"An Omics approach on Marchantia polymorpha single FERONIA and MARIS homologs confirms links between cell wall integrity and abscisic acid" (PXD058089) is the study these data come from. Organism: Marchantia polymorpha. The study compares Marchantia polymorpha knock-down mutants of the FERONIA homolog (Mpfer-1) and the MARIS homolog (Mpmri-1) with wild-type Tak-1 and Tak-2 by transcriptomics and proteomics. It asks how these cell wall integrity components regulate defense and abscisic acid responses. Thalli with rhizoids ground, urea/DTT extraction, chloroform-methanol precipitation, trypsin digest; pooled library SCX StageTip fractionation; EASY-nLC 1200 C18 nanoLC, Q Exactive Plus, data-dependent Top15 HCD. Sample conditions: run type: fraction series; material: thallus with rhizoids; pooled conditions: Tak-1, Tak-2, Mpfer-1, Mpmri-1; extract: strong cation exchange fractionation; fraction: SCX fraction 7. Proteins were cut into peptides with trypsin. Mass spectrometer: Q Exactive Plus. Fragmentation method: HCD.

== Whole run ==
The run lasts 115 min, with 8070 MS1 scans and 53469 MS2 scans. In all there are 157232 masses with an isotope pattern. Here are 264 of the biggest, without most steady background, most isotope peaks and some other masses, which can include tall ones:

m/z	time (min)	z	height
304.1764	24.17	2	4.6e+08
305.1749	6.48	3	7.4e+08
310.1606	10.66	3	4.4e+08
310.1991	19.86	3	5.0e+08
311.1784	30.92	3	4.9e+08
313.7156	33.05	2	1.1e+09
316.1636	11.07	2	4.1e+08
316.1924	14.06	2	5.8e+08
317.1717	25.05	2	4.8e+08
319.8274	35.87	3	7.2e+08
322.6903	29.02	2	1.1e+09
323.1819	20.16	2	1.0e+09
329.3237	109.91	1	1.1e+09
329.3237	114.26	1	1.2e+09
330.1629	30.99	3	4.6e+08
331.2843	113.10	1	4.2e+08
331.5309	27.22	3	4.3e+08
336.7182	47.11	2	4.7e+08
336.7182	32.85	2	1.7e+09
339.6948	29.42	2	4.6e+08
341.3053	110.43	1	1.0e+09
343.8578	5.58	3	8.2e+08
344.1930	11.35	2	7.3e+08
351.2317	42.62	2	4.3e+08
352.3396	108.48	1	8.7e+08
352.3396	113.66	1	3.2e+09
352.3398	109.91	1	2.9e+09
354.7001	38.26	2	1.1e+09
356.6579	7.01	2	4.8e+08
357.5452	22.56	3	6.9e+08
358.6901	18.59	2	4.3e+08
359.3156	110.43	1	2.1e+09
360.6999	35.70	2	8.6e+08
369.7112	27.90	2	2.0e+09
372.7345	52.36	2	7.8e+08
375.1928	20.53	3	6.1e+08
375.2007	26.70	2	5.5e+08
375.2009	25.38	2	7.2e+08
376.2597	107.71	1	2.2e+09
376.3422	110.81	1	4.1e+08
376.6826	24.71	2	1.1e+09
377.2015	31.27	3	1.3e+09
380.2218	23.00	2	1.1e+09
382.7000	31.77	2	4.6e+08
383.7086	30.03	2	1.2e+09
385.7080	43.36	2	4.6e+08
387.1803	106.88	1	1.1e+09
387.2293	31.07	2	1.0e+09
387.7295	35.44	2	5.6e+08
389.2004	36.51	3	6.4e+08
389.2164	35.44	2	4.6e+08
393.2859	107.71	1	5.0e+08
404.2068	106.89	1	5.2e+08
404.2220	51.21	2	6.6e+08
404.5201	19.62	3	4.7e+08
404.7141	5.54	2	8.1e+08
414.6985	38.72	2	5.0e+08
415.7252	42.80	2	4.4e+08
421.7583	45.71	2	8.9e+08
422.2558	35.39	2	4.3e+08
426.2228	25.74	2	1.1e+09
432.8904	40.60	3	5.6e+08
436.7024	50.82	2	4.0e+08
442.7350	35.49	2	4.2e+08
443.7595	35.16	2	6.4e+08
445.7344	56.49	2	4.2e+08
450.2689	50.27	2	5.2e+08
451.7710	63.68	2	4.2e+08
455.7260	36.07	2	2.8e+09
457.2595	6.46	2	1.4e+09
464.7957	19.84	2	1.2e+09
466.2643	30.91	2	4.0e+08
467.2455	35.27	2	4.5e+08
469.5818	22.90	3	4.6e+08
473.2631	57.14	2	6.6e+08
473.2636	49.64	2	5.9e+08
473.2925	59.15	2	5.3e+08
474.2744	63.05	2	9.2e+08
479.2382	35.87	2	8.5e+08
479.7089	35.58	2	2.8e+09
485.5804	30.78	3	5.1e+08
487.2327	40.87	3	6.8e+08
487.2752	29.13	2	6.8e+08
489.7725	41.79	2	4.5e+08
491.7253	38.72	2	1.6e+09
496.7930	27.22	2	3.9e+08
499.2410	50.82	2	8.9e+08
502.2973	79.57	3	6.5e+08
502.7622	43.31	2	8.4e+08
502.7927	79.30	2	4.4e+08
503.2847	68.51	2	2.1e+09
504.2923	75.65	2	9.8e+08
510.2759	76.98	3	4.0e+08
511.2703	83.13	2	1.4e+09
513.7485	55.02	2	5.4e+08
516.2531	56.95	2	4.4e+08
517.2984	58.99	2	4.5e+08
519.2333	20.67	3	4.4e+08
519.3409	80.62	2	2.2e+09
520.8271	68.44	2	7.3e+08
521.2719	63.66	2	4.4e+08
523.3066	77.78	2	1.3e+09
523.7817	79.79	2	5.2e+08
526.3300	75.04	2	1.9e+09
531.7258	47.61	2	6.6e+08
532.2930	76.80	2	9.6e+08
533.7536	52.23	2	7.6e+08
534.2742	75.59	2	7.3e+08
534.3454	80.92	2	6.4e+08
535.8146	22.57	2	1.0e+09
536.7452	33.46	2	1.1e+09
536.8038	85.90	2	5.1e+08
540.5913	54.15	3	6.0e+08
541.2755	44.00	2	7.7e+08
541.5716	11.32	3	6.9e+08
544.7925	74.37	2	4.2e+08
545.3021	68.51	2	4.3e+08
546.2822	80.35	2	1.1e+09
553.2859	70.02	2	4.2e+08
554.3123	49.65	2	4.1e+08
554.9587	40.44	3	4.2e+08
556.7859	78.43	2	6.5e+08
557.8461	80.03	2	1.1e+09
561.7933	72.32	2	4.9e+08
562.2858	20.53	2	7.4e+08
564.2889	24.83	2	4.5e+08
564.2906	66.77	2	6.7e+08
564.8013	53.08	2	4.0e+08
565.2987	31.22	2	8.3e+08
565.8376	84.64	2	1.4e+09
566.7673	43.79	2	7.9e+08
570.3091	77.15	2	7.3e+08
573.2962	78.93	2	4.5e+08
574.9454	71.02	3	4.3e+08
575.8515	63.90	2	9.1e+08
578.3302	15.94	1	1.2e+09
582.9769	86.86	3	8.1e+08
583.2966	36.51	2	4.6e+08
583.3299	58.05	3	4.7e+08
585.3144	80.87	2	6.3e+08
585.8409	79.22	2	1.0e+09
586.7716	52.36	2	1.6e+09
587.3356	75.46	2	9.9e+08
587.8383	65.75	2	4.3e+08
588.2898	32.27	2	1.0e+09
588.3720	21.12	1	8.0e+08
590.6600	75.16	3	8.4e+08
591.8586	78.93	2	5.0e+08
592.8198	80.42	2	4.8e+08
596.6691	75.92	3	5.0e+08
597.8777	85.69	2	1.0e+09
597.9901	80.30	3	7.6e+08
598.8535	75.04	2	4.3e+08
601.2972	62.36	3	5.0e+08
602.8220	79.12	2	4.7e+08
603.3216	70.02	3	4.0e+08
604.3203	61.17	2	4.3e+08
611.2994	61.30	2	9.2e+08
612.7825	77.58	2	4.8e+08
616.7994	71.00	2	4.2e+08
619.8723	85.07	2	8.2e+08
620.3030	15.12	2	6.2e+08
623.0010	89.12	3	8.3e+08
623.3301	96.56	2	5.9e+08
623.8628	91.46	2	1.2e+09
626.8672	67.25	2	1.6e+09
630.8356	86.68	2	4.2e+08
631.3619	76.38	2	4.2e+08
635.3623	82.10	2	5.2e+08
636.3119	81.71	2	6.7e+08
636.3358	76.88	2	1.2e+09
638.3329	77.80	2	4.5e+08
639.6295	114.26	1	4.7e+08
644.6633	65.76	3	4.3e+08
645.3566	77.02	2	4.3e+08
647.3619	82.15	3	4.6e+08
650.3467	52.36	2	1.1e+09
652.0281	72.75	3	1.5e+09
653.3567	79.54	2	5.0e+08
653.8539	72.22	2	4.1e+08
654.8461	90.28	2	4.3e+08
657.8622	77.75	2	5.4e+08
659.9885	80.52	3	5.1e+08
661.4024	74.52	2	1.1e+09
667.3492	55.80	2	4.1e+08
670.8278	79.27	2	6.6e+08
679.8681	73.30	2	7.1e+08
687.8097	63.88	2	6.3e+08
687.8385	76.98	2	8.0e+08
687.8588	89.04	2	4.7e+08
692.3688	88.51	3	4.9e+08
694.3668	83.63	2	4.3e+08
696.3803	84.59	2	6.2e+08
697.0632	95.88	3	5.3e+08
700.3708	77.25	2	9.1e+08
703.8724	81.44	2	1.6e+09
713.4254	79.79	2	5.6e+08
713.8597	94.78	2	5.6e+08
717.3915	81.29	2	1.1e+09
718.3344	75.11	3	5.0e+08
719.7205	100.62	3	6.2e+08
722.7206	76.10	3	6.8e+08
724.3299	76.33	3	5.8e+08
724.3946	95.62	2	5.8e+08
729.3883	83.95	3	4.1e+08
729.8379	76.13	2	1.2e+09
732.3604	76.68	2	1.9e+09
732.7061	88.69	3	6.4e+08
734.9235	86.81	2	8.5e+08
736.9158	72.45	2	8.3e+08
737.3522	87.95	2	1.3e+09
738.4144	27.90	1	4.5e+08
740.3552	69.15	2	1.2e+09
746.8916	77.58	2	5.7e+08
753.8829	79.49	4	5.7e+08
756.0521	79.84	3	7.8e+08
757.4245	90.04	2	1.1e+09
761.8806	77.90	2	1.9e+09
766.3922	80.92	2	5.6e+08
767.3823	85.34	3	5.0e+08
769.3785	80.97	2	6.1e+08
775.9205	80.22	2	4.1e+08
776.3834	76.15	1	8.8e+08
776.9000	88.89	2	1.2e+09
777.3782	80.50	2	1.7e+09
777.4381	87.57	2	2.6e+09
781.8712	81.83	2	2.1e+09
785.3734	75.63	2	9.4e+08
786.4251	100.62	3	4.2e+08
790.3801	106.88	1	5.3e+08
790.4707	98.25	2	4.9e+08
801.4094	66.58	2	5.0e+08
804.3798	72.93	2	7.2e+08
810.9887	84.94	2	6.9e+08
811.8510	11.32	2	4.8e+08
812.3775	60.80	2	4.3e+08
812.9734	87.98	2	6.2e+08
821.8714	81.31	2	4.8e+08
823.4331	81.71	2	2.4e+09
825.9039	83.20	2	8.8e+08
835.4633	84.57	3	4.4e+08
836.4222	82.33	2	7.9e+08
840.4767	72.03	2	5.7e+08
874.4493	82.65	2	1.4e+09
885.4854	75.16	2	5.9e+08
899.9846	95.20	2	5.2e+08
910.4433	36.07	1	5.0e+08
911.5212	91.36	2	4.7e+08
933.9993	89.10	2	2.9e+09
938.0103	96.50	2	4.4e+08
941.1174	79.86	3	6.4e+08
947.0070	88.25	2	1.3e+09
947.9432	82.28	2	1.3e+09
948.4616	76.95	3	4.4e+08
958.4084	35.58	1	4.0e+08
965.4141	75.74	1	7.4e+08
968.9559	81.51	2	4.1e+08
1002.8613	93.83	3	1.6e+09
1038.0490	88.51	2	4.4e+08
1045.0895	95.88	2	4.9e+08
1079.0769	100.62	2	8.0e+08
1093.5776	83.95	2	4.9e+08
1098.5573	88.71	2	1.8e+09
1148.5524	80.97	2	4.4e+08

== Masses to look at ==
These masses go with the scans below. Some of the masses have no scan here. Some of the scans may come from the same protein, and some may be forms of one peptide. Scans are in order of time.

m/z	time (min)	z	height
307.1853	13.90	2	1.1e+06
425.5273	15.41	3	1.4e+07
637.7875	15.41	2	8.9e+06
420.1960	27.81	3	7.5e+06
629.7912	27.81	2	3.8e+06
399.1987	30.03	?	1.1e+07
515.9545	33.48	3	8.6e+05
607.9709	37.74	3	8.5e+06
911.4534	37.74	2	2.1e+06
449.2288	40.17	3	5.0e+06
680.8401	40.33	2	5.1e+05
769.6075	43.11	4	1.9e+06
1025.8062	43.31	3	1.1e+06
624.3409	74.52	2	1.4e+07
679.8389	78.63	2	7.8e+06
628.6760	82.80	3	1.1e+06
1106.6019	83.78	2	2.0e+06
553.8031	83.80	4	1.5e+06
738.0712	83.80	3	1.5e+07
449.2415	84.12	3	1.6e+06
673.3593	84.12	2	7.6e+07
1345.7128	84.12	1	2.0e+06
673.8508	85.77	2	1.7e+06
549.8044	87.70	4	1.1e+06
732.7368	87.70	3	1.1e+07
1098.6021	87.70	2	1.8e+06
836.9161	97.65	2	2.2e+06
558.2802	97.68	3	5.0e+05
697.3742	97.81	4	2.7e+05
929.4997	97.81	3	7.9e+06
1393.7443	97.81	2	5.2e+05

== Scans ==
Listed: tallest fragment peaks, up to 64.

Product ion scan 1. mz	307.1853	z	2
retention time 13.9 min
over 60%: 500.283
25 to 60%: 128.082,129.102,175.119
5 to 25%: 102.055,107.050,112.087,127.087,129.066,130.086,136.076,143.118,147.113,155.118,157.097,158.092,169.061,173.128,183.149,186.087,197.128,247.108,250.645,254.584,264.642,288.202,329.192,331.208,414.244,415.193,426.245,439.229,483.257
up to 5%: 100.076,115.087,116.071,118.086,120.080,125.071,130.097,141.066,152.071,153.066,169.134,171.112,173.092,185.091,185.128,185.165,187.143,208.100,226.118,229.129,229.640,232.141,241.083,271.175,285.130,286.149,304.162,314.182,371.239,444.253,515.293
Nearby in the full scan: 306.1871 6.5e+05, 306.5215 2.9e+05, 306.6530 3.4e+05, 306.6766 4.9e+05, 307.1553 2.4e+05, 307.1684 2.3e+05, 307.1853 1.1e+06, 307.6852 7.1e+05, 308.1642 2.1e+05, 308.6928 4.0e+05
Proposed sequence: unknown

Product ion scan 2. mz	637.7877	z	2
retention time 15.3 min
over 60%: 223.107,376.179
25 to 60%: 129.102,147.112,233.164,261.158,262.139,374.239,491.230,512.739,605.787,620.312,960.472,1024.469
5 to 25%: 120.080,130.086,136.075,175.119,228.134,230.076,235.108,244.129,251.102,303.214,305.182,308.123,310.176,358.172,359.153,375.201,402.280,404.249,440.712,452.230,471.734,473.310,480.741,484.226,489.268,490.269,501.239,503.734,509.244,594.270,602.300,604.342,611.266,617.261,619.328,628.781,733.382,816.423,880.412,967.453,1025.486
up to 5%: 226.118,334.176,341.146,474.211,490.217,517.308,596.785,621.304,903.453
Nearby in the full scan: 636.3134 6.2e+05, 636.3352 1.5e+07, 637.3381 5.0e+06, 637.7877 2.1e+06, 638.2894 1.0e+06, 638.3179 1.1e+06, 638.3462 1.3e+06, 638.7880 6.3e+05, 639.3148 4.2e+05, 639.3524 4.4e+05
Proposed sequence: SYGSM(ox)ESDVKR - almost certain
Protein: PPIase cyclophilin-type domain-containing protein (AXG93_2884s1190, A0A176WNB5)
Assignments:
  136.075 immonium Y
  175.119 y1
  223.107 a2
  251.102 b2
  303.214 y2
  308.123 b3
  402.280 y3
  440.712 y7^2
  452.230 y8-CH4SO^2
  480.741 y9-CH4SO^2
  484.226 y8^2
  503.734 y9-H2O^2
  512.739 y9^2
  517.308 y4
  594.270 y10^2
  604.342 y5
  605.787 precursor-CH4SO^2
  628.781 precursor-H2O^2
  733.382 y6
  816.423 y7-CH4SO
  880.412 y7
  903.453 y8-CH4SO
  960.472 y9-CH4SO
  967.453 y8
  1024.469 y9

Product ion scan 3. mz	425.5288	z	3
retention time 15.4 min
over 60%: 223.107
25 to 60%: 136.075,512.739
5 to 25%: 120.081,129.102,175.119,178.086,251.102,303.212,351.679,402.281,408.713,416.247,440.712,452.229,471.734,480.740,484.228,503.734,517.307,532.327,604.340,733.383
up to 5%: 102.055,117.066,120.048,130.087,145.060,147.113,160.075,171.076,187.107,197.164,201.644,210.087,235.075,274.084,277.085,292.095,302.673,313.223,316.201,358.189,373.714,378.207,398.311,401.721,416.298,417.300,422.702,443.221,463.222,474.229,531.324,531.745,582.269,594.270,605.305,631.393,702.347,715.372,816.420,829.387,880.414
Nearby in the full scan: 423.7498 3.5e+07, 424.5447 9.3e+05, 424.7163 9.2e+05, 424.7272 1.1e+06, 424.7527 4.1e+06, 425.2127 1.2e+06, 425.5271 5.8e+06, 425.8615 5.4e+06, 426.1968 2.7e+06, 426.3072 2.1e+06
Same neutral mass as scan 2, at another charge and at about the same time. Recurring here: that scan's y4, y5, y6, y7, y7^2, y8^2, y9^2 and y10^2.
Proposed sequence: SYGSM(ox)ESDVKR - almost certain
Protein: PPIase cyclophilin-type domain-containing protein (AXG93_2884s1190, A0A176WNB5)
Assignments:
  102.055 immonium E
  117.066 GS-CO internal
  136.075 immonium Y
  145.060 GS internal
  175.119 y1
  201.644 y3^2
  223.107 a2
  235.075 SM(ox) internal
  251.102 b2
  274.084 GSM(ox)-H2O internal
  277.085 M(ox)E internal
  292.095 GSM(ox) internal
  302.673 y5^2
  303.212 y2
  358.189 y6-H2O^2
  402.281 y3
  408.713 y7-CH4SO^2
  440.712 y7^2
  452.229 y8-CH4SO^2
  480.740 y9-CH4SO^2
  484.228 y8^2
  503.734 y9-H2O^2
  512.739 y9^2
  517.307 y4
  594.270 y10^2
  604.340 y5
  715.372 y6-H2O
  733.383 y6
  816.420 y7-CH4SO
  880.414 y7

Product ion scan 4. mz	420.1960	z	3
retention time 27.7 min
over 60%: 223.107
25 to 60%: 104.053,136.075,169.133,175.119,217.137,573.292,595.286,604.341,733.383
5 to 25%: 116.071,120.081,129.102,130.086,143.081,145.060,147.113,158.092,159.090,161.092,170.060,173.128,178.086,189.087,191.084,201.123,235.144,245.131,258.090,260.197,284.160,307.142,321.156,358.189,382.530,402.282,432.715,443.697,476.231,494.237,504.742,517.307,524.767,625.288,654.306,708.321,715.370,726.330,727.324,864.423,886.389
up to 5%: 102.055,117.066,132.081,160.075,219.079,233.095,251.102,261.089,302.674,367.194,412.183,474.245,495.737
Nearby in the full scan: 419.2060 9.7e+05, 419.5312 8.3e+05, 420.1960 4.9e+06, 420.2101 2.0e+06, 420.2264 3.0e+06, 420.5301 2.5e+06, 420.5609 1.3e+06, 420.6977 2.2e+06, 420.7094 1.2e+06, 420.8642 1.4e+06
Relative to scan 2, the neutral mass is about 15.99 Da lighter. Recurring here: that scan's b2, y1, y3, y4, y5 and y6. Shifted by that mass, divided by the ion's charge: that scan's y7 to 864.423, y7^2 to 432.715, y8^2 to 476.231, y9^2 to 504.742.
Proposed sequence: SYGSMESDVKR - almost certain
Protein: PPIase cyclophilin-type domain-containing protein (AXG93_2884s1190, A0A176WNB5)
Assignments:
  102.055 immonium E
  104.053 immonium M
  117.066 GS-CO internal
  136.075 immonium Y
  145.060 GS internal
  158.092 y1-NH3
  175.119 y1
  191.084 SM-CO internal
  219.079 SM internal
  223.107 a2
  233.095 ME-CO internal
  251.102 b2
  261.089 ME internal
  302.674 y5^2
  358.189 y6-H2O^2
  367.194 y6^2
  402.282 y3
  432.715 y7^2
  476.231 y8^2
  495.737 y9-H2O^2
  504.742 y9^2
  517.307 y4
  604.341 y5
  715.370 y6-H2O
  733.383 y6
  864.423 y7

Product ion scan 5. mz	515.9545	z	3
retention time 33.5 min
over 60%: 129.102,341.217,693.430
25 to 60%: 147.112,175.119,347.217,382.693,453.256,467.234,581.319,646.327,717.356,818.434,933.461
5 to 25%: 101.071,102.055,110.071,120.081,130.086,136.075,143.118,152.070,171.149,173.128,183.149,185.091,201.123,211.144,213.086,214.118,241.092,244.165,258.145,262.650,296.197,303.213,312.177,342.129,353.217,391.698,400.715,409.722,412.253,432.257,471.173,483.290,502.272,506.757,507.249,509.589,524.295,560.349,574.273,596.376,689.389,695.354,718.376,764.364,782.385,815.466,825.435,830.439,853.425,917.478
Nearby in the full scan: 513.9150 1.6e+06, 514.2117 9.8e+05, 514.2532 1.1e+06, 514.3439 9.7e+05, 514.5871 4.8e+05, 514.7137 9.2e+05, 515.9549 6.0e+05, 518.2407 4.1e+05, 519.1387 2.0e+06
Proposed sequence: RGPAAAGNSAPIAAPPK - almost certain
Protein: Uncharacterized protein (AXG93_1713s1070, A0A176VRK6)
Assignments:
  129.102 y1-H2O
  130.086 y1-NH3
  147.112 y1
  183.149 PI-CO internal
  211.144 PI internal
  214.118 AAA internal
  244.165 y2
  262.650 b6^2
  341.217 y3
  347.217 y7^2
  353.217 APIA internal
  382.693 b9-H2O^2
  391.698 b9^2
  412.253 y4
  453.256 b5
  467.234 b11-NH3^2
  483.290 y5
  524.295 b6
  581.319 b7
  596.376 y6
  693.430 y7
  695.354 b8
  782.385 b9
  825.435 a10
  853.425 b10
  933.461 b11-NH3

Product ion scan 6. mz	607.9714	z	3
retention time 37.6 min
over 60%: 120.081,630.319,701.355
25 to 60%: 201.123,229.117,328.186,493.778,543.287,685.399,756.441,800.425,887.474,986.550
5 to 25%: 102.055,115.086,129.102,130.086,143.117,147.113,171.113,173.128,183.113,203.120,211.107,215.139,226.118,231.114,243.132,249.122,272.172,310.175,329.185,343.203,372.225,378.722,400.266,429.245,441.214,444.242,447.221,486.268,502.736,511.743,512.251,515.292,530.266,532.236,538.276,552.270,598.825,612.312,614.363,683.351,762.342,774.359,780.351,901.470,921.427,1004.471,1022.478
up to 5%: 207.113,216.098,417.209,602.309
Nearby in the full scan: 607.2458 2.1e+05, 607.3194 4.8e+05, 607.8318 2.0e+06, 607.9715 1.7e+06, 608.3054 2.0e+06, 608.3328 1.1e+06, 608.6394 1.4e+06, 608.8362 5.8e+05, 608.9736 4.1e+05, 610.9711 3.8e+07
Proposed sequence: LEKGDGSSFTVASGGGPQK - almost certain
Protein: PPIase cyclophilin-type domain-containing protein (AXG93_2884s1190, A0A176WNB5)
Assignments:
  102.055 immonium E
  120.081 immonium F
  129.102 y1-H2O
  130.086 y1-NH3
  143.117 VA-CO internal
  147.113 y1
  171.113 VA internal
  173.128 TV-CO internal
  183.113 TV-H2O internal
  201.123 TV internal
  215.139 a2
  216.098 ASG internal
  226.118 PQ internal
  231.114 FT-H2O internal
  243.132 b2
  249.122 FT internal
  372.225 y3
  429.245 y4
  486.268 y5
  502.736 b10-H2O^2
  511.743 b10^2
  552.270 b11-H2O^2
  612.312 y7-H2O
  630.319 y7
  683.351 y8-H2O
  701.355 y8
  774.359 b8
  800.425 y9
  901.470 y10
  921.427 b9
  1004.471 b10-H2O
  1022.478 b10

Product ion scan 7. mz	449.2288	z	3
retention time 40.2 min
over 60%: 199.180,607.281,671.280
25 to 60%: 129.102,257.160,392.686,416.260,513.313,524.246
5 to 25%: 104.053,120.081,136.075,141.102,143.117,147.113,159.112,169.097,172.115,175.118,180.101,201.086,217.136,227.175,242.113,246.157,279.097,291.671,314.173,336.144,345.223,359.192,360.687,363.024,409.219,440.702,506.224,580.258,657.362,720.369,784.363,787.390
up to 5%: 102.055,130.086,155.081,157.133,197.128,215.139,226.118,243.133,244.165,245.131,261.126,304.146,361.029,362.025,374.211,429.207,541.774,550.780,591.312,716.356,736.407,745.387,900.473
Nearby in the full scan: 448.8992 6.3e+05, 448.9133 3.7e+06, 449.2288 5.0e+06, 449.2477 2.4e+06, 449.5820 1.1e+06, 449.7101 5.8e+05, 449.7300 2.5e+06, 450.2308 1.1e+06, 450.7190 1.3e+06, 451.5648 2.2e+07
Proposed sequence: MLEAIANKDPDK via the M+1 peak - about even
Protein: PPIase cyclophilin-type domain-containing protein (AXG93_2884s1190, A0A176WNB5), if the peptide is right
Assignments:
  102.055 immonium E
  104.053 immonium M
  129.102 y1-H2O
  130.086 y1-NH3
  147.113 y1
  180.101 y3^2
  217.136 a2
  245.131 b2
  359.192 y3
  541.774 y10-H2O^2
  550.780 y10^2
  716.356 y6
  787.390 y7
  900.473 y8

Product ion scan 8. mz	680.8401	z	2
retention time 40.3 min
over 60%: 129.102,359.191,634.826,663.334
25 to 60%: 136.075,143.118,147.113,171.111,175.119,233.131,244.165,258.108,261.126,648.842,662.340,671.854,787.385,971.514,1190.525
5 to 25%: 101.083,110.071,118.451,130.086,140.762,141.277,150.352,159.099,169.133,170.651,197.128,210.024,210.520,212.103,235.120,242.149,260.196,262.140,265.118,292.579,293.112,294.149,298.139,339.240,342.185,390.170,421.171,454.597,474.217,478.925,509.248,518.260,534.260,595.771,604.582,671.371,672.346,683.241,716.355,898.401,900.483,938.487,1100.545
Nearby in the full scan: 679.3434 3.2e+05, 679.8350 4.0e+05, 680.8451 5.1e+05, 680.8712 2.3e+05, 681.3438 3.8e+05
Proposed sequence: M(ox)LEAIANKDPDK - almost certain
Protein: PPIase cyclophilin-type domain-containing protein (AXG93_2884s1190, A0A176WNB5)
Assignments:
  129.102 y1-H2O
  130.086 y1-NH3
  147.113 y1
  197.128 b2-CH4SO
  233.131 a2
  261.126 b2
  262.140 y2
  359.191 y3
  390.170 b3
  474.217 y4
  648.842 precursor-CH4SO^2
  716.355 y6
  787.385 y7
  900.483 y8
  938.487 b9-CH4SO
  971.514 y9
  1100.545 y10

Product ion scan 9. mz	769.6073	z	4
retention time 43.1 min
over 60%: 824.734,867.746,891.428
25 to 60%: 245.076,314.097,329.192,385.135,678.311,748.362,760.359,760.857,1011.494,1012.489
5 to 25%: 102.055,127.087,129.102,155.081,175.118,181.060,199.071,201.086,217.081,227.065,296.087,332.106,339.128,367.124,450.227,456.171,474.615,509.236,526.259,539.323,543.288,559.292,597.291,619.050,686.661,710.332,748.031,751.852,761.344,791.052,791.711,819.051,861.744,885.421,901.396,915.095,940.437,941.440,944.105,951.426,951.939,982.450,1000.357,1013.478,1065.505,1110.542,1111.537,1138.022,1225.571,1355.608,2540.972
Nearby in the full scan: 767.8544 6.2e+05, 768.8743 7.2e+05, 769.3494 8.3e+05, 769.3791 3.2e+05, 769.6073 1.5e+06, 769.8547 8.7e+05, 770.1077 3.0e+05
Proposed sequence: EDSAAETELARPPGSHAPNKDENDVDGPR via the M+1 peak - almost certain
Protein: Amino acid transporter transmembrane domain-containing protein (AXG93_3457s1440, A0A176VZK5)
Assignments:
  102.055 a1
  127.087 PG-CO internal
  155.081 PG internal
  175.118 y1
  201.086 AE internal
  217.081 a2
  227.065 b2-H2O
  245.076 b2
  314.097 b3-H2O
  329.192 y3
  332.106 b3
  385.135 b4-H2O
  456.171 b5-H2O
  526.259 y5-NH3
  543.288 y5
  678.311 y12^2
  686.661 y19^3
  710.332 y20^3
  748.031 y21^3
  748.362 y21^3 iso1
  791.052 y22^3
  824.734 y23^3
  867.746 y24^3
  891.428 y25^3
  901.396 y8
  915.095 y26^3
  944.105 y27^3
  951.426 y18^2
  982.450 y28^3
  1355.608 y12

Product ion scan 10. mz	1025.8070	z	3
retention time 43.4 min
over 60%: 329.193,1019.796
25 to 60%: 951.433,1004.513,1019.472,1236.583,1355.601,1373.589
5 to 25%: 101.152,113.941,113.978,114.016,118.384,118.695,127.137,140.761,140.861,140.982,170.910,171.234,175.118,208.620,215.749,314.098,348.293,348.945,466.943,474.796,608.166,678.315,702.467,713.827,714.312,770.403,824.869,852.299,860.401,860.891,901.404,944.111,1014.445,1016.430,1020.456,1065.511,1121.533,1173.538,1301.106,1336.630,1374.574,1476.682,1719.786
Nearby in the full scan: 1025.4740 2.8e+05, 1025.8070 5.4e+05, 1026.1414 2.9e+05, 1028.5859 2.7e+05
Proposed sequence: EDSAAETELARPPGSHAPNKDENDVDGPR via the M+1 peak - highly likely
Protein: Amino acid transporter transmembrane domain-containing protein (AXG93_3457s1440, A0A176VZK5)
Assignments:
  175.118 y1
  314.098 b3-H2O
  329.193 y3
  678.315 y12^2
  713.827 y13^2
  824.869 b16^2
  860.401 b17^2
  901.404 y8
  944.111 y27^3
  951.433 y18^2
  1016.430 y9
  1019.472 precursor-H2O^3
  1019.796 precursor-NH3^3
  1121.533 y21^2
  1173.538 b11
  1236.583 y23^2
  1301.106 y24^2
  1336.630 y25^2
  1355.601 y12
  1373.589 b26^2
  1719.786 b17

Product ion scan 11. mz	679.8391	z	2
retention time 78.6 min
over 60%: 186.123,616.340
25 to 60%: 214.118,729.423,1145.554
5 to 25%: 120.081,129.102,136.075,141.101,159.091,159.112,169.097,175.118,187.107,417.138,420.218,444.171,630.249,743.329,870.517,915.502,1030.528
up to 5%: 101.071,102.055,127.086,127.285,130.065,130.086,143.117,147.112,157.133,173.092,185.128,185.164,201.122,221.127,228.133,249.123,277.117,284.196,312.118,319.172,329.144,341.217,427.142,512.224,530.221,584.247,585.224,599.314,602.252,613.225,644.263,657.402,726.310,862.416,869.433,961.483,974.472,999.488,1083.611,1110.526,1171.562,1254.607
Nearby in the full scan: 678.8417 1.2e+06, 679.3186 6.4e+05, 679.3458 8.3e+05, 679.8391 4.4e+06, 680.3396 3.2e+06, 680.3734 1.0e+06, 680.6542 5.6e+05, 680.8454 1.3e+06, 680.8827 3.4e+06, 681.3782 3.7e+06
Proposed sequence: NVDDWLPVTGSR - almost certain
Protein: Amino acid transporter transmembrane domain-containing protein (AXG93_3457s1440, A0A176VZK5)
Assignments:
  159.091 immonium W
  175.118 y1
  186.123 a2
  201.122 VT internal
  214.118 b2
  312.118 b3-NH3
  319.172 y3
  329.144 b3
  417.138 DDW internal
  420.218 y4
  427.142 b4-NH3
  444.171 b4
  530.221 DDWL internal
  599.314 y6-NH3
  602.252 a5
  613.225 b5-NH3
  616.340 y6
  630.249 b5
  726.310 b6-NH3
  729.423 y7
  743.329 b6
  915.502 y8
  1030.528 y9
  1145.554 y10

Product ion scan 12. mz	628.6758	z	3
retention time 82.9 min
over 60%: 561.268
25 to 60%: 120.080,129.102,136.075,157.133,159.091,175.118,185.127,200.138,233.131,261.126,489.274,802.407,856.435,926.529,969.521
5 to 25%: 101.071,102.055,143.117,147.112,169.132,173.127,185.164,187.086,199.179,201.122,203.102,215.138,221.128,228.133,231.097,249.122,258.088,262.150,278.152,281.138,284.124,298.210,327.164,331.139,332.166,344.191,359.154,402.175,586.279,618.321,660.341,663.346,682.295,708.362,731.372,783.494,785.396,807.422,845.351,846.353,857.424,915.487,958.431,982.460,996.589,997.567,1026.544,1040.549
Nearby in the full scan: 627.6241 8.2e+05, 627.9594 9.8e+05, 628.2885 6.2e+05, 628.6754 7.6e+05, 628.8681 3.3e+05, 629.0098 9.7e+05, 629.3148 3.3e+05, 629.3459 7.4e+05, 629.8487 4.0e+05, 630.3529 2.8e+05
Proposed sequence: LALEDKDAILAAVPADMK - almost certain
Protein: PPIase cyclophilin-type domain-containing protein (AXG93_2884s1190, A0A176WNB5)
Assignments:
  102.055 immonium E
  129.102 y1-H2O
  147.112 y1
  157.133 a2
  185.127 b2
  261.126 y2-NH3
  278.152 y2
  281.138 y5^2
  284.124 PAD internal
  298.210 b3
  359.154 DKD internal
  561.268 y5
  660.341 y6
  731.372 y7
  785.396 b7
  802.407 y8
  856.435 b8
  915.487 y9
  969.521 b9

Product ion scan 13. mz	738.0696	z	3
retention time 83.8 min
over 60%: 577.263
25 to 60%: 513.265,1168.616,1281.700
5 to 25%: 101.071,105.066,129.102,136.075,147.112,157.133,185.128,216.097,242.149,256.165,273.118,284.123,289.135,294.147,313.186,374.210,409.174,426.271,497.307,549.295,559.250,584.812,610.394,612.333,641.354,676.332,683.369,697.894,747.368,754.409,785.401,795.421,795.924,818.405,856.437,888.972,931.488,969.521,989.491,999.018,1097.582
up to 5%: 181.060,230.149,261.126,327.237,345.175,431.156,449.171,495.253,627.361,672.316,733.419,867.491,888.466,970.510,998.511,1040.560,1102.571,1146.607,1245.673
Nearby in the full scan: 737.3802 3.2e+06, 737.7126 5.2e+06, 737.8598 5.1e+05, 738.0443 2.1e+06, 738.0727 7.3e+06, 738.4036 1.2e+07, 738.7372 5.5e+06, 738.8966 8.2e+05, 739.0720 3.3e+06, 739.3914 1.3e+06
Proposed sequence: ALQLALEDKDAILAAVPADM(ox)K - almost certain
Protein: PPIase cyclophilin-type domain-containing protein (AXG93_2884s1190, A0A176WNB5)
Assignments:
  101.071 immonium Q
  129.102 y1-H2O
  147.112 y1
  157.133 a2
  185.128 b2
  230.149 y2-CH4SO
  242.149 LQ internal
  256.165 LAA internal
  284.123 PAD internal
  289.135 y5^2
  294.147 y2
  313.186 b3
  345.175 y3-CH4SO
  409.174 y3
  426.271 b4
  431.156 PADM(ox) internal
  497.307 b5
  513.265 y5-CH4SO
  549.295 b10^2
  559.250 y5-H2O
  577.263 y5
  584.812 b11^2
  610.394 b6
  612.333 y6-CH4SO
  641.354 b12^2
  676.332 y6
  683.369 y7-CH4SO
  697.894 b13^2
  733.419 b14^2
  747.368 y7
  754.409 y8-CH4SO
  818.405 y8
  867.491 y9-CH4SO
  931.488 y9
  1097.582 b10
  1168.616 b11
  1281.700 b12

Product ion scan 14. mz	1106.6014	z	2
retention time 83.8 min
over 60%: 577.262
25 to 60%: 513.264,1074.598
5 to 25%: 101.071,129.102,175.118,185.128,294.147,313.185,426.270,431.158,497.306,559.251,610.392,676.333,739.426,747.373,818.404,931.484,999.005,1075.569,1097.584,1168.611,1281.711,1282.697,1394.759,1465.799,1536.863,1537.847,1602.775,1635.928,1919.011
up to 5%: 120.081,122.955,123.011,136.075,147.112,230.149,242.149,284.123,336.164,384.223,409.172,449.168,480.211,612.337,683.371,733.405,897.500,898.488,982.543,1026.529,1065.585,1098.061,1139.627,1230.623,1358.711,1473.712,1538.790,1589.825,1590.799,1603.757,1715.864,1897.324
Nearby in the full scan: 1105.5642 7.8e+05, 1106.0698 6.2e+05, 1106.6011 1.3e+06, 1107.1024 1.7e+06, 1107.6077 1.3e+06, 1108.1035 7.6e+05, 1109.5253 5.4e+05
The same neutral mass as scan 13, in a different charge state and at about the same time. Shared peaks include scan 13's y1, y2, y3, y5, y6, y7, y8 and y9.
Proposed sequence: ALQLALEDKDAILAAVPADM(ox)K - almost certain
Protein: PPIase cyclophilin-type domain-containing protein (AXG93_2884s1190, A0A176WNB5)
Assignments:
  101.071 immonium Q
  129.102 y1-H2O
  147.112 y1
  185.128 b2
  230.149 y2-CH4SO
  242.149 LQ internal
  284.123 PAD internal
  294.147 y2
  313.185 b3
  409.172 y3
  426.270 b4
  431.158 PADM(ox) internal
  480.211 y4
  497.306 b5
  513.264 y5-CH4SO
  559.251 y5-H2O
  577.262 y5
  610.392 b6
  676.333 y6
  683.371 y7-CH4SO
  733.405 b14^2
  739.426 b7
  747.373 y7
  818.404 y8
  931.484 y9
  982.543 b9
  1074.598 precursor-CH4SO^2
  1097.584 b10
  1168.611 b11
  1230.623 y12
  1281.711 b12
  1358.711 y13
  1465.799 b14
  1536.863 b15
  1538.790 y15-CH4SO
  1602.775 y15
  1635.928 b16
  1715.864 y16
  1919.011 b19

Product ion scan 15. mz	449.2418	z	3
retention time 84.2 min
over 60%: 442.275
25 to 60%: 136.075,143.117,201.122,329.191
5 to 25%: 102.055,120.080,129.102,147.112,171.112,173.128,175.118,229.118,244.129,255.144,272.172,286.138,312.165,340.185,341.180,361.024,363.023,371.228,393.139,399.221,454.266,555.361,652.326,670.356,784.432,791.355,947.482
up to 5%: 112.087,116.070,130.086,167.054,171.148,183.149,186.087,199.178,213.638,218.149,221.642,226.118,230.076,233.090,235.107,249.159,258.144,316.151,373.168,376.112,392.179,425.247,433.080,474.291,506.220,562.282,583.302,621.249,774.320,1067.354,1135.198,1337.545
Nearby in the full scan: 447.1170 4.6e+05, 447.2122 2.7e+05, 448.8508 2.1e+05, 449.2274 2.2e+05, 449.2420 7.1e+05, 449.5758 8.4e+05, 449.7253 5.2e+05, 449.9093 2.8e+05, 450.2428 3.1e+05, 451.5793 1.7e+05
Proposed sequence: GLDLYNDIIGPR - almost certain
Protein: PPIase cyclophilin-type domain-containing protein (AXG93_2884s1190, A0A176WNB5)
Assignments:
  112.087 immonium R-NH3
  136.075 immonium Y
  143.117 a2
  171.112 b2
  175.118 y1
  201.122 LD-CO internal
  221.642 y4^2
  229.118 LD internal
  230.076 ND internal
  255.144 y2-NH3
  258.144 a3
  272.172 y2
  286.138 b3
  312.165 y3-NH3
  329.191 y3
  371.228 a4
  392.179 DLY internal
  393.139 YND internal
  399.221 b4
  425.247 y4-NH3
  442.275 y4
  506.220 DLYN internal
  555.361 y5
  562.282 b5
  774.320 b7-NH3
  784.432 y7
  791.355 b7
  947.482 y8

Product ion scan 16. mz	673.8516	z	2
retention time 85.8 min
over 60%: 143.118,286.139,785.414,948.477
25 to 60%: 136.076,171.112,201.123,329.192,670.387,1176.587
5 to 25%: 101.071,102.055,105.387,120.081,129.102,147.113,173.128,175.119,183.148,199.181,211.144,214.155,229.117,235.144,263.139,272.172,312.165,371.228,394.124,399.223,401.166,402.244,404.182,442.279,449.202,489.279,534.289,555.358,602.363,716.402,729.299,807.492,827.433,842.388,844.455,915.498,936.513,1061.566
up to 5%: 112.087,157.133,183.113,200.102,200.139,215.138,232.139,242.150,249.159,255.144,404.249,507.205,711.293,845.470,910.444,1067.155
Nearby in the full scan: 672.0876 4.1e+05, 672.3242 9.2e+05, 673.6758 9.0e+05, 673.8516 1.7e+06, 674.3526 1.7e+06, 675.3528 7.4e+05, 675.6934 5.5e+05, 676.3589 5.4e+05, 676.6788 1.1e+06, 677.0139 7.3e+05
Against scan 15, this peptide measures about 0.99 Da heavier. Recurring here: scan 15's b2, b3, b4, y1, y2, y3, y4 and y5. Shifted by that mass: scan 15's y7 to 785.414, y8 to 948.477.
Proposed sequence: GLDLYN(deam)DIIGPR - almost certain
Protein: PPIase cyclophilin-type domain-containing protein (AXG93_2884s1190, A0A176WNB5)
Assignments:
  112.087 immonium R-NH3
  136.076 immonium Y
  143.118 a2
  171.112 b2
  175.119 y1
  201.123 LD-CO internal
  229.117 LD internal
  255.144 y2-NH3
  272.172 y2
  286.139 b3
  312.165 y3-NH3
  329.192 y3
  371.228 a4
  394.124 YN(deam)D internal
  399.223 b4
  442.279 y4
  507.205 DLYN(deam) internal
  555.358 y5
  670.387 y6
  785.414 y7
  948.477 y8
  1061.566 y9
  1176.587 y10

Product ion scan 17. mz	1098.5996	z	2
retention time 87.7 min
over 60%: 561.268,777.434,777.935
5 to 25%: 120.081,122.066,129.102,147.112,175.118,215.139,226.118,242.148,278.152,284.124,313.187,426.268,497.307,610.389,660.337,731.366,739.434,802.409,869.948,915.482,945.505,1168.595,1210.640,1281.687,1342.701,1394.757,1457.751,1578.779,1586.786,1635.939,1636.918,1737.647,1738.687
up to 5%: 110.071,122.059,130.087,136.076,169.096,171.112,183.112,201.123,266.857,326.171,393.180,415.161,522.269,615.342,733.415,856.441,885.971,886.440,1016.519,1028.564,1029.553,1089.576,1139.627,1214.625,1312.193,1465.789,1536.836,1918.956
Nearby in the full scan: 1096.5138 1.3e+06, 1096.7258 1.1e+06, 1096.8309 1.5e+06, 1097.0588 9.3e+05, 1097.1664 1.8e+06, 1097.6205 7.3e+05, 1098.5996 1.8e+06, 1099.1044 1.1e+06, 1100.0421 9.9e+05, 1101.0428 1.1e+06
Against scan 13, this peptide measures about 16.00 Da lighter. Recurring here: that scan's b3, b4, b5, b6, b12, b14^2 and y1. Shifted by that mass: scan 13's y2 to 278.152, y3 to 393.180, y5 to 561.268, y6 to 660.337, y7 to 731.366.
Proposed sequence: ALQLALEDKDAILAAVPADMK - almost certain
Protein: PPIase cyclophilin-type domain-containing protein (AXG93_2884s1190, A0A176WNB5)
Assignments:
  129.102 y1-H2O
  130.087 y1-NH3
  147.112 y1
  242.148 AAV internal
  278.152 y2
  284.124 PAD internal
  313.187 b3
  393.180 y3
  415.161 PADM internal
  426.268 b4
  497.307 b5
  561.268 y5
  610.389 b6
  660.337 y6
  731.366 y7
  733.415 b14^2
  739.434 b7
  802.409 y8
  885.971 y17^2
  915.482 y9
  1028.564 y10
  1089.576 precursor-H2O^2
  1214.625 y12
  1281.687 b12
  1457.751 y14
  1536.836 b15
  1586.786 y15
  1635.939 b16

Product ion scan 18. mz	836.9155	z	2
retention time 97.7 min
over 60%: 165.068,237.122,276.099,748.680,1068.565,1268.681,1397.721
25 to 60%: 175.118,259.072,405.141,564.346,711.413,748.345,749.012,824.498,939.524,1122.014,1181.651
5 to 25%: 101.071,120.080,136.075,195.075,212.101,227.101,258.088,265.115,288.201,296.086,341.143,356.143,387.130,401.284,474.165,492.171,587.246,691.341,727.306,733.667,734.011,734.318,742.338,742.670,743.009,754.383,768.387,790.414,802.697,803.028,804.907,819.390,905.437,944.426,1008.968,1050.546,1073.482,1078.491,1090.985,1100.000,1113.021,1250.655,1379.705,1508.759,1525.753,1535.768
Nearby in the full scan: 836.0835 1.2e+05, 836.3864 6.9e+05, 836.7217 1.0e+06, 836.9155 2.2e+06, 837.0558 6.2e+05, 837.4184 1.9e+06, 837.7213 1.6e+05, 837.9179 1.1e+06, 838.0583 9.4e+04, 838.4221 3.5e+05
Proposed sequence: M(ox)QESLEDIFYLLR - almost certain
Protein: PPIase cyclophilin-type domain-containing protein (AXG93_2884s1190, A0A176WNB5)
Assignments:
  101.071 immonium Q
  120.080 immonium F
  136.075 immonium Y
  175.118 y1
  212.101 b2-CH4SO
  258.088 b2-H2O
  259.072 b2-NH3
  276.099 b2
  288.201 y2
  341.143 b3-CH4SO
  387.130 b3-H2O
  401.284 y3
  405.141 b3
  474.165 b4-H2O
  492.171 b4
  564.346 y4
  587.246 b5-H2O
  711.413 y5
  754.383 y12-H2O^2
  804.907 precursor-CH4SO^2
  824.498 y6
  939.524 y7
  1050.546 y8-H2O
  1068.565 y8
  1181.651 y9
  1268.681 y10
  1379.705 y11-H2O
  1397.721 y11
  1508.759 y12-NH3

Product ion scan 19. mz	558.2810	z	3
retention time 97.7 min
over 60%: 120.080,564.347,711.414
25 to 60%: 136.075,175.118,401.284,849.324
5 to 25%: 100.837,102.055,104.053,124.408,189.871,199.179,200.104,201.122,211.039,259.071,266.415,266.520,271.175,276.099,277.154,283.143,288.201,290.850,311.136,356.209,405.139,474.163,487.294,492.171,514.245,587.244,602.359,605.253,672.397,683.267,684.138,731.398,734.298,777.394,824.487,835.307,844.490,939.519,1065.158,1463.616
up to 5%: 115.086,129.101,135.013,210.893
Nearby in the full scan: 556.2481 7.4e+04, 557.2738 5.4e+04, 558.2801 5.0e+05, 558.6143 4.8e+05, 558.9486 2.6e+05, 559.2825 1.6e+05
Same neutral mass as scan 18, in a different charge state and at about the same time. Shared peaks include that scan's b4, y1, y2, y3, y4, y5, y6 and y7.
Proposed sequence: M(ox)QESLEDIFYLLR - almost certain
Protein: PPIase cyclophilin-type domain-containing protein (AXG93_2884s1190, A0A176WNB5)
Assignments:
  102.055 immonium E
  104.053 immonium M
  120.080 immonium F
  136.075 immonium Y
  175.118 y1
  201.122 SL internal
  259.071 b2-NH3
  271.175 y2-NH3
  276.099 b2
  277.154 YL internal
  283.143 FY-CO internal
  288.201 y2
  311.136 FY internal
  356.209 y5^2
  401.284 y3
  405.139 b3
  474.163 b4-H2O
  492.171 b4
  564.347 y4
  587.244 b5-H2O
  605.253 b5
  711.414 y5
  734.298 b6
  824.487 y6
  849.324 b7
  939.519 y7

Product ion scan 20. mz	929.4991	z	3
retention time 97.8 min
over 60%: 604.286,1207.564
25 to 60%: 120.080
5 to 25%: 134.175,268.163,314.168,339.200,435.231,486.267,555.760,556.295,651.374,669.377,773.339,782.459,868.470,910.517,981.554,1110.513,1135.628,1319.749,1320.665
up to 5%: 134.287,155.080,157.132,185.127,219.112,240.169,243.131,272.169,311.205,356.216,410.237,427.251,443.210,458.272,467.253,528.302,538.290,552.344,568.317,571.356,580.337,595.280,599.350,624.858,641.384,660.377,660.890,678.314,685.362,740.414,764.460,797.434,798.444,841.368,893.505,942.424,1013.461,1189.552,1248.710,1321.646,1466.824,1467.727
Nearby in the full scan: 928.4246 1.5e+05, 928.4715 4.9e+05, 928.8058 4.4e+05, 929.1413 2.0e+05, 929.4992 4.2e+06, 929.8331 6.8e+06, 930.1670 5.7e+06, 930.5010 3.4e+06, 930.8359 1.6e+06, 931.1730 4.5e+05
Proposed sequence: IAELEIIQAPGLAFLPPATYQDYPR - almost certain
Protein: PPIase cyclophilin-type domain-containing protein (AXG93_2884s1190, A0A176WNB5)
Assignments:
  120.080 immonium F
  155.080 PG internal
  157.132 a2
  185.127 b2
  219.112 AF internal
  243.131 EL internal
  268.163 PGL internal
  272.169 y2
  314.168 b3
  339.200 APGL internal
  356.216 LEI internal
  410.237 IQAP internal
  427.251 b4
  435.231 y3
  443.210 AELE internal
  486.267 PGLAF internal
  528.302 a5
  555.760 y9^2
  556.295 b5
  595.280 y10-H2O^2
  599.350 PGLAFL internal
  604.286 y10^2
  641.384 a6
  669.377 b6
  678.314 y5
  782.459 b7
  910.517 b8
  942.424 y7
  981.554 b9
  1013.461 y8
  1110.513 y9
  1135.628 b11
  1189.552 y10-H2O
  1207.564 y10
  1248.710 b12
  1319.749 b13
  1466.824 b14
  1467.727 y12

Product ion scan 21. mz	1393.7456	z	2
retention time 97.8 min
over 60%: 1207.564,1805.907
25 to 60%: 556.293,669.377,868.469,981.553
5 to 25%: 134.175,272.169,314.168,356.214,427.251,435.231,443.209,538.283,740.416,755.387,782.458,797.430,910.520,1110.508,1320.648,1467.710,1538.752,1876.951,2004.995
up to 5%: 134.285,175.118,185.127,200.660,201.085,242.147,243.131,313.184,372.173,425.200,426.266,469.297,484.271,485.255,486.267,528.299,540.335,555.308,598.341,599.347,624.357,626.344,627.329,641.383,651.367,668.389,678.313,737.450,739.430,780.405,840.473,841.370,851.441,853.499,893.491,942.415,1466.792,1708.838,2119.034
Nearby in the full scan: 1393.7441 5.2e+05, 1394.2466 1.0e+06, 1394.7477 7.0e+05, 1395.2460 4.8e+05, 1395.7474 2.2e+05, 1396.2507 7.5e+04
Same neutral mass as scan 20, at another charge and at about the same time. Shared peaks include scan 20's b9, y2, y3, y5, y7, y9, y10 and y12.
Proposed sequence: IAELEIIQAPGLAFLPPATYQDYPR - almost certain
Protein: PPIase cyclophilin-type domain-containing protein (AXG93_2884s1190, A0A176WNB5)
Assignments:
  175.118 y1
  185.127 b2
  201.085 AE internal
  242.147 IQ internal
  243.131 EL internal
  272.169 y2
  313.184 IQA internal
  314.168 b3
  356.214 LEI internal
  372.173 ELE internal
  426.266 IIQA internal
  427.251 b4
  435.231 y3
  443.209 AELE internal
  469.297 LEII internal
  484.271 EIIQ internal
  485.255 ELEI internal
  486.267 PGLAF internal
  528.299 a5
  538.283 b5-H2O
  556.293 b5
  599.347 PGLAFL internal
  641.383 a6
  651.367 b6-H2O
  669.377 b6
  678.313 y5
  782.458 b7
  841.370 y6
  893.491 b8-NH3
  910.520 b8
  942.415 y7
  981.553 b9
  1110.508 y9
  1207.564 y10
  1320.648 y11
  1467.710 y12
  1538.752 y13
  1805.907 y16
  1876.951 y17
  2004.995 y18

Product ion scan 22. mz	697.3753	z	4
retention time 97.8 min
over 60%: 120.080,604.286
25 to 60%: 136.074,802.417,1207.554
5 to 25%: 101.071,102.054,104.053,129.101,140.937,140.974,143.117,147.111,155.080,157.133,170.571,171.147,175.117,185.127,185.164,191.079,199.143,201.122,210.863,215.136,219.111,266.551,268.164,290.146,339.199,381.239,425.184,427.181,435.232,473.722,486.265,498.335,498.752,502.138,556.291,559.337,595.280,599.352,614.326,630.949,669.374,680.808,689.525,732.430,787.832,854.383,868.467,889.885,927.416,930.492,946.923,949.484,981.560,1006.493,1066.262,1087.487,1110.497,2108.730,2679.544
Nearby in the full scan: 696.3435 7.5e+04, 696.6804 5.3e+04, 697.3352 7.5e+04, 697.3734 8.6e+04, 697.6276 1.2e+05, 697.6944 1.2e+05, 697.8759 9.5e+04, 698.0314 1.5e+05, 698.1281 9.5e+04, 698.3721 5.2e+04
Same neutral mass as scan 20, at another charge and at about the same time. Shared peaks include scan 20's b2, b5, b6, b9, y3, y9, y10 and y10^2.
Proposed sequence: IAELEIIQAPGLAFLPPATYQDYPR - highly likely
Protein: PPIase cyclophilin-type domain-containing protein (AXG93_2884s1190, A0A176WNB5)
Assignments:
  101.071 immonium Q
  102.054 immonium E
  120.080 immonium F
  136.074 immonium Y
  157.133 a2
  175.117 y1
  185.127 b2
  268.164 PGL internal
  339.199 APGL internal
  435.232 y3
  486.265 PGLAF internal
  556.291 b5
  595.280 y10-H2O^2
  599.352 PGLAFL internal
  604.286 y10^2
  669.374 b6
  981.560 b9
  1110.497 y9
  1207.554 y10

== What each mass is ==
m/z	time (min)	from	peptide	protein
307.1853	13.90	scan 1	unassigned	-
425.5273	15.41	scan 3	SYGSM(ox)ESDVKR	PPIase cyclophilin-type domain-containing protein (A0A176WNB5)
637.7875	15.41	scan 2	SYGSM(ox)ESDVKR	PPIase cyclophilin-type domain-containing protein (A0A176WNB5)
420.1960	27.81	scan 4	SYGSMESDVKR	PPIase cyclophilin-type domain-containing protein (A0A176WNB5)
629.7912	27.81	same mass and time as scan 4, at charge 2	SYGSMESDVKR	PPIase cyclophilin-type domain-containing protein (A0A176WNB5)
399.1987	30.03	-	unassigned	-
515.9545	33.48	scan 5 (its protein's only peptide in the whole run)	RGPAAAGNSAPIAAPPK	Uncharacterized protein (A0A176VRK6) (rests on one peptide)
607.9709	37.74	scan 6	LEKGDGSSFTVASGGGPQK	PPIase cyclophilin-type domain-containing protein (A0A176WNB5)
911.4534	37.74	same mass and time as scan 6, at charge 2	LEKGDGSSFTVASGGGPQK	PPIase cyclophilin-type domain-containing protein (A0A176WNB5)
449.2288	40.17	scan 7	MLEAIANKDPDK via the M+1 peak (uncertain)	PPIase cyclophilin-type domain-containing protein (A0A176WNB5), if the peptide is right
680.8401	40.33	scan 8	M(ox)LEAIANKDPDK	PPIase cyclophilin-type domain-containing protein (A0A176WNB5)
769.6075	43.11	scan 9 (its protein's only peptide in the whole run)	EDSAAETELARPPGSHAPNKDENDVDGPR via the M+1 peak	Amino acid transporter transmembrane domain-containing protein (A0A176VZK5) (rests on one peptide)
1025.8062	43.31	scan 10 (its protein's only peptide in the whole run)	EDSAAETELARPPGSHAPNKDENDVDGPR via the M+1 peak	Amino acid transporter transmembrane domain-containing protein (A0A176VZK5) (rests on one peptide)
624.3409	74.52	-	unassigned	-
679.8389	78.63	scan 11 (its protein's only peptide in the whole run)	NVDDWLPVTGSR	Amino acid transporter transmembrane domain-containing protein (A0A176VZK5) (rests on one peptide)
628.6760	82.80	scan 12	LALEDKDAILAAVPADMK	PPIase cyclophilin-type domain-containing protein (A0A176WNB5)
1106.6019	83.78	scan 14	ALQLALEDKDAILAAVPADM(ox)K	PPIase cyclophilin-type domain-containing protein (A0A176WNB5)
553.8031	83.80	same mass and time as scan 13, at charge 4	ALQLALEDKDAILAAVPADM(ox)K	PPIase cyclophilin-type domain-containing protein (A0A176WNB5)
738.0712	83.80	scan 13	ALQLALEDKDAILAAVPADM(ox)K	PPIase cyclophilin-type domain-containing protein (A0A176WNB5)
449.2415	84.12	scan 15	GLDLYNDIIGPR	PPIase cyclophilin-type domain-containing protein (A0A176WNB5)
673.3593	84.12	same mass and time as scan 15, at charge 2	GLDLYNDIIGPR	PPIase cyclophilin-type domain-containing protein (A0A176WNB5)
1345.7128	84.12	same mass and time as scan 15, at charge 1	GLDLYNDIIGPR	PPIase cyclophilin-type domain-containing protein (A0A176WNB5)
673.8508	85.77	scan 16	GLDLYN(deam)DIIGPR	PPIase cyclophilin-type domain-containing protein (A0A176WNB5)
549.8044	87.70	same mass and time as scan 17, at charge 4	ALQLALEDKDAILAAVPADMK	PPIase cyclophilin-type domain-containing protein (A0A176WNB5)
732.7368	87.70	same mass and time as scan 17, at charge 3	ALQLALEDKDAILAAVPADMK	PPIase cyclophilin-type domain-containing protein (A0A176WNB5)
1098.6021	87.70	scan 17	ALQLALEDKDAILAAVPADMK	PPIase cyclophilin-type domain-containing protein (A0A176WNB5)
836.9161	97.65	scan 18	M(ox)QESLEDIFYLLR	PPIase cyclophilin-type domain-containing protein (A0A176WNB5)
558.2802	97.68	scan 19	M(ox)QESLEDIFYLLR	PPIase cyclophilin-type domain-containing protein (A0A176WNB5)
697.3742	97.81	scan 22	IAELEIIQAPGLAFLPPATYQDYPR	PPIase cyclophilin-type domain-containing protein (A0A176WNB5)
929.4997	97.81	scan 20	IAELEIIQAPGLAFLPPATYQDYPR	PPIase cyclophilin-type domain-containing protein (A0A176WNB5)
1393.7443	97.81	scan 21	IAELEIIQAPGLAFLPPATYQDYPR	PPIase cyclophilin-type domain-containing protein (A0A176WNB5)

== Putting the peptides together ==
- Scans 2, 3, 4, 6, 8, 12, 13, 14, 15, 16, 17, 18, 19, 20, 21 and 22: 8 peptides of PPIase cyclophilin-type domain-containing protein (AXG93_2884s1190, A0A176WNB5). These scans cover residues 159-171, 177-208, 211-222, 227-238, 250-274 and 285-303 of its 473 residues. Scan 7 may belong here too.
- Scans 9, 10 and 11: 2 peptides of Amino acid transporter transmembrane domain-containing protein (AXG93_3457s1440, A0A176VZK5). These scans cover residues 160-188 and 195-206 of its 627 residues.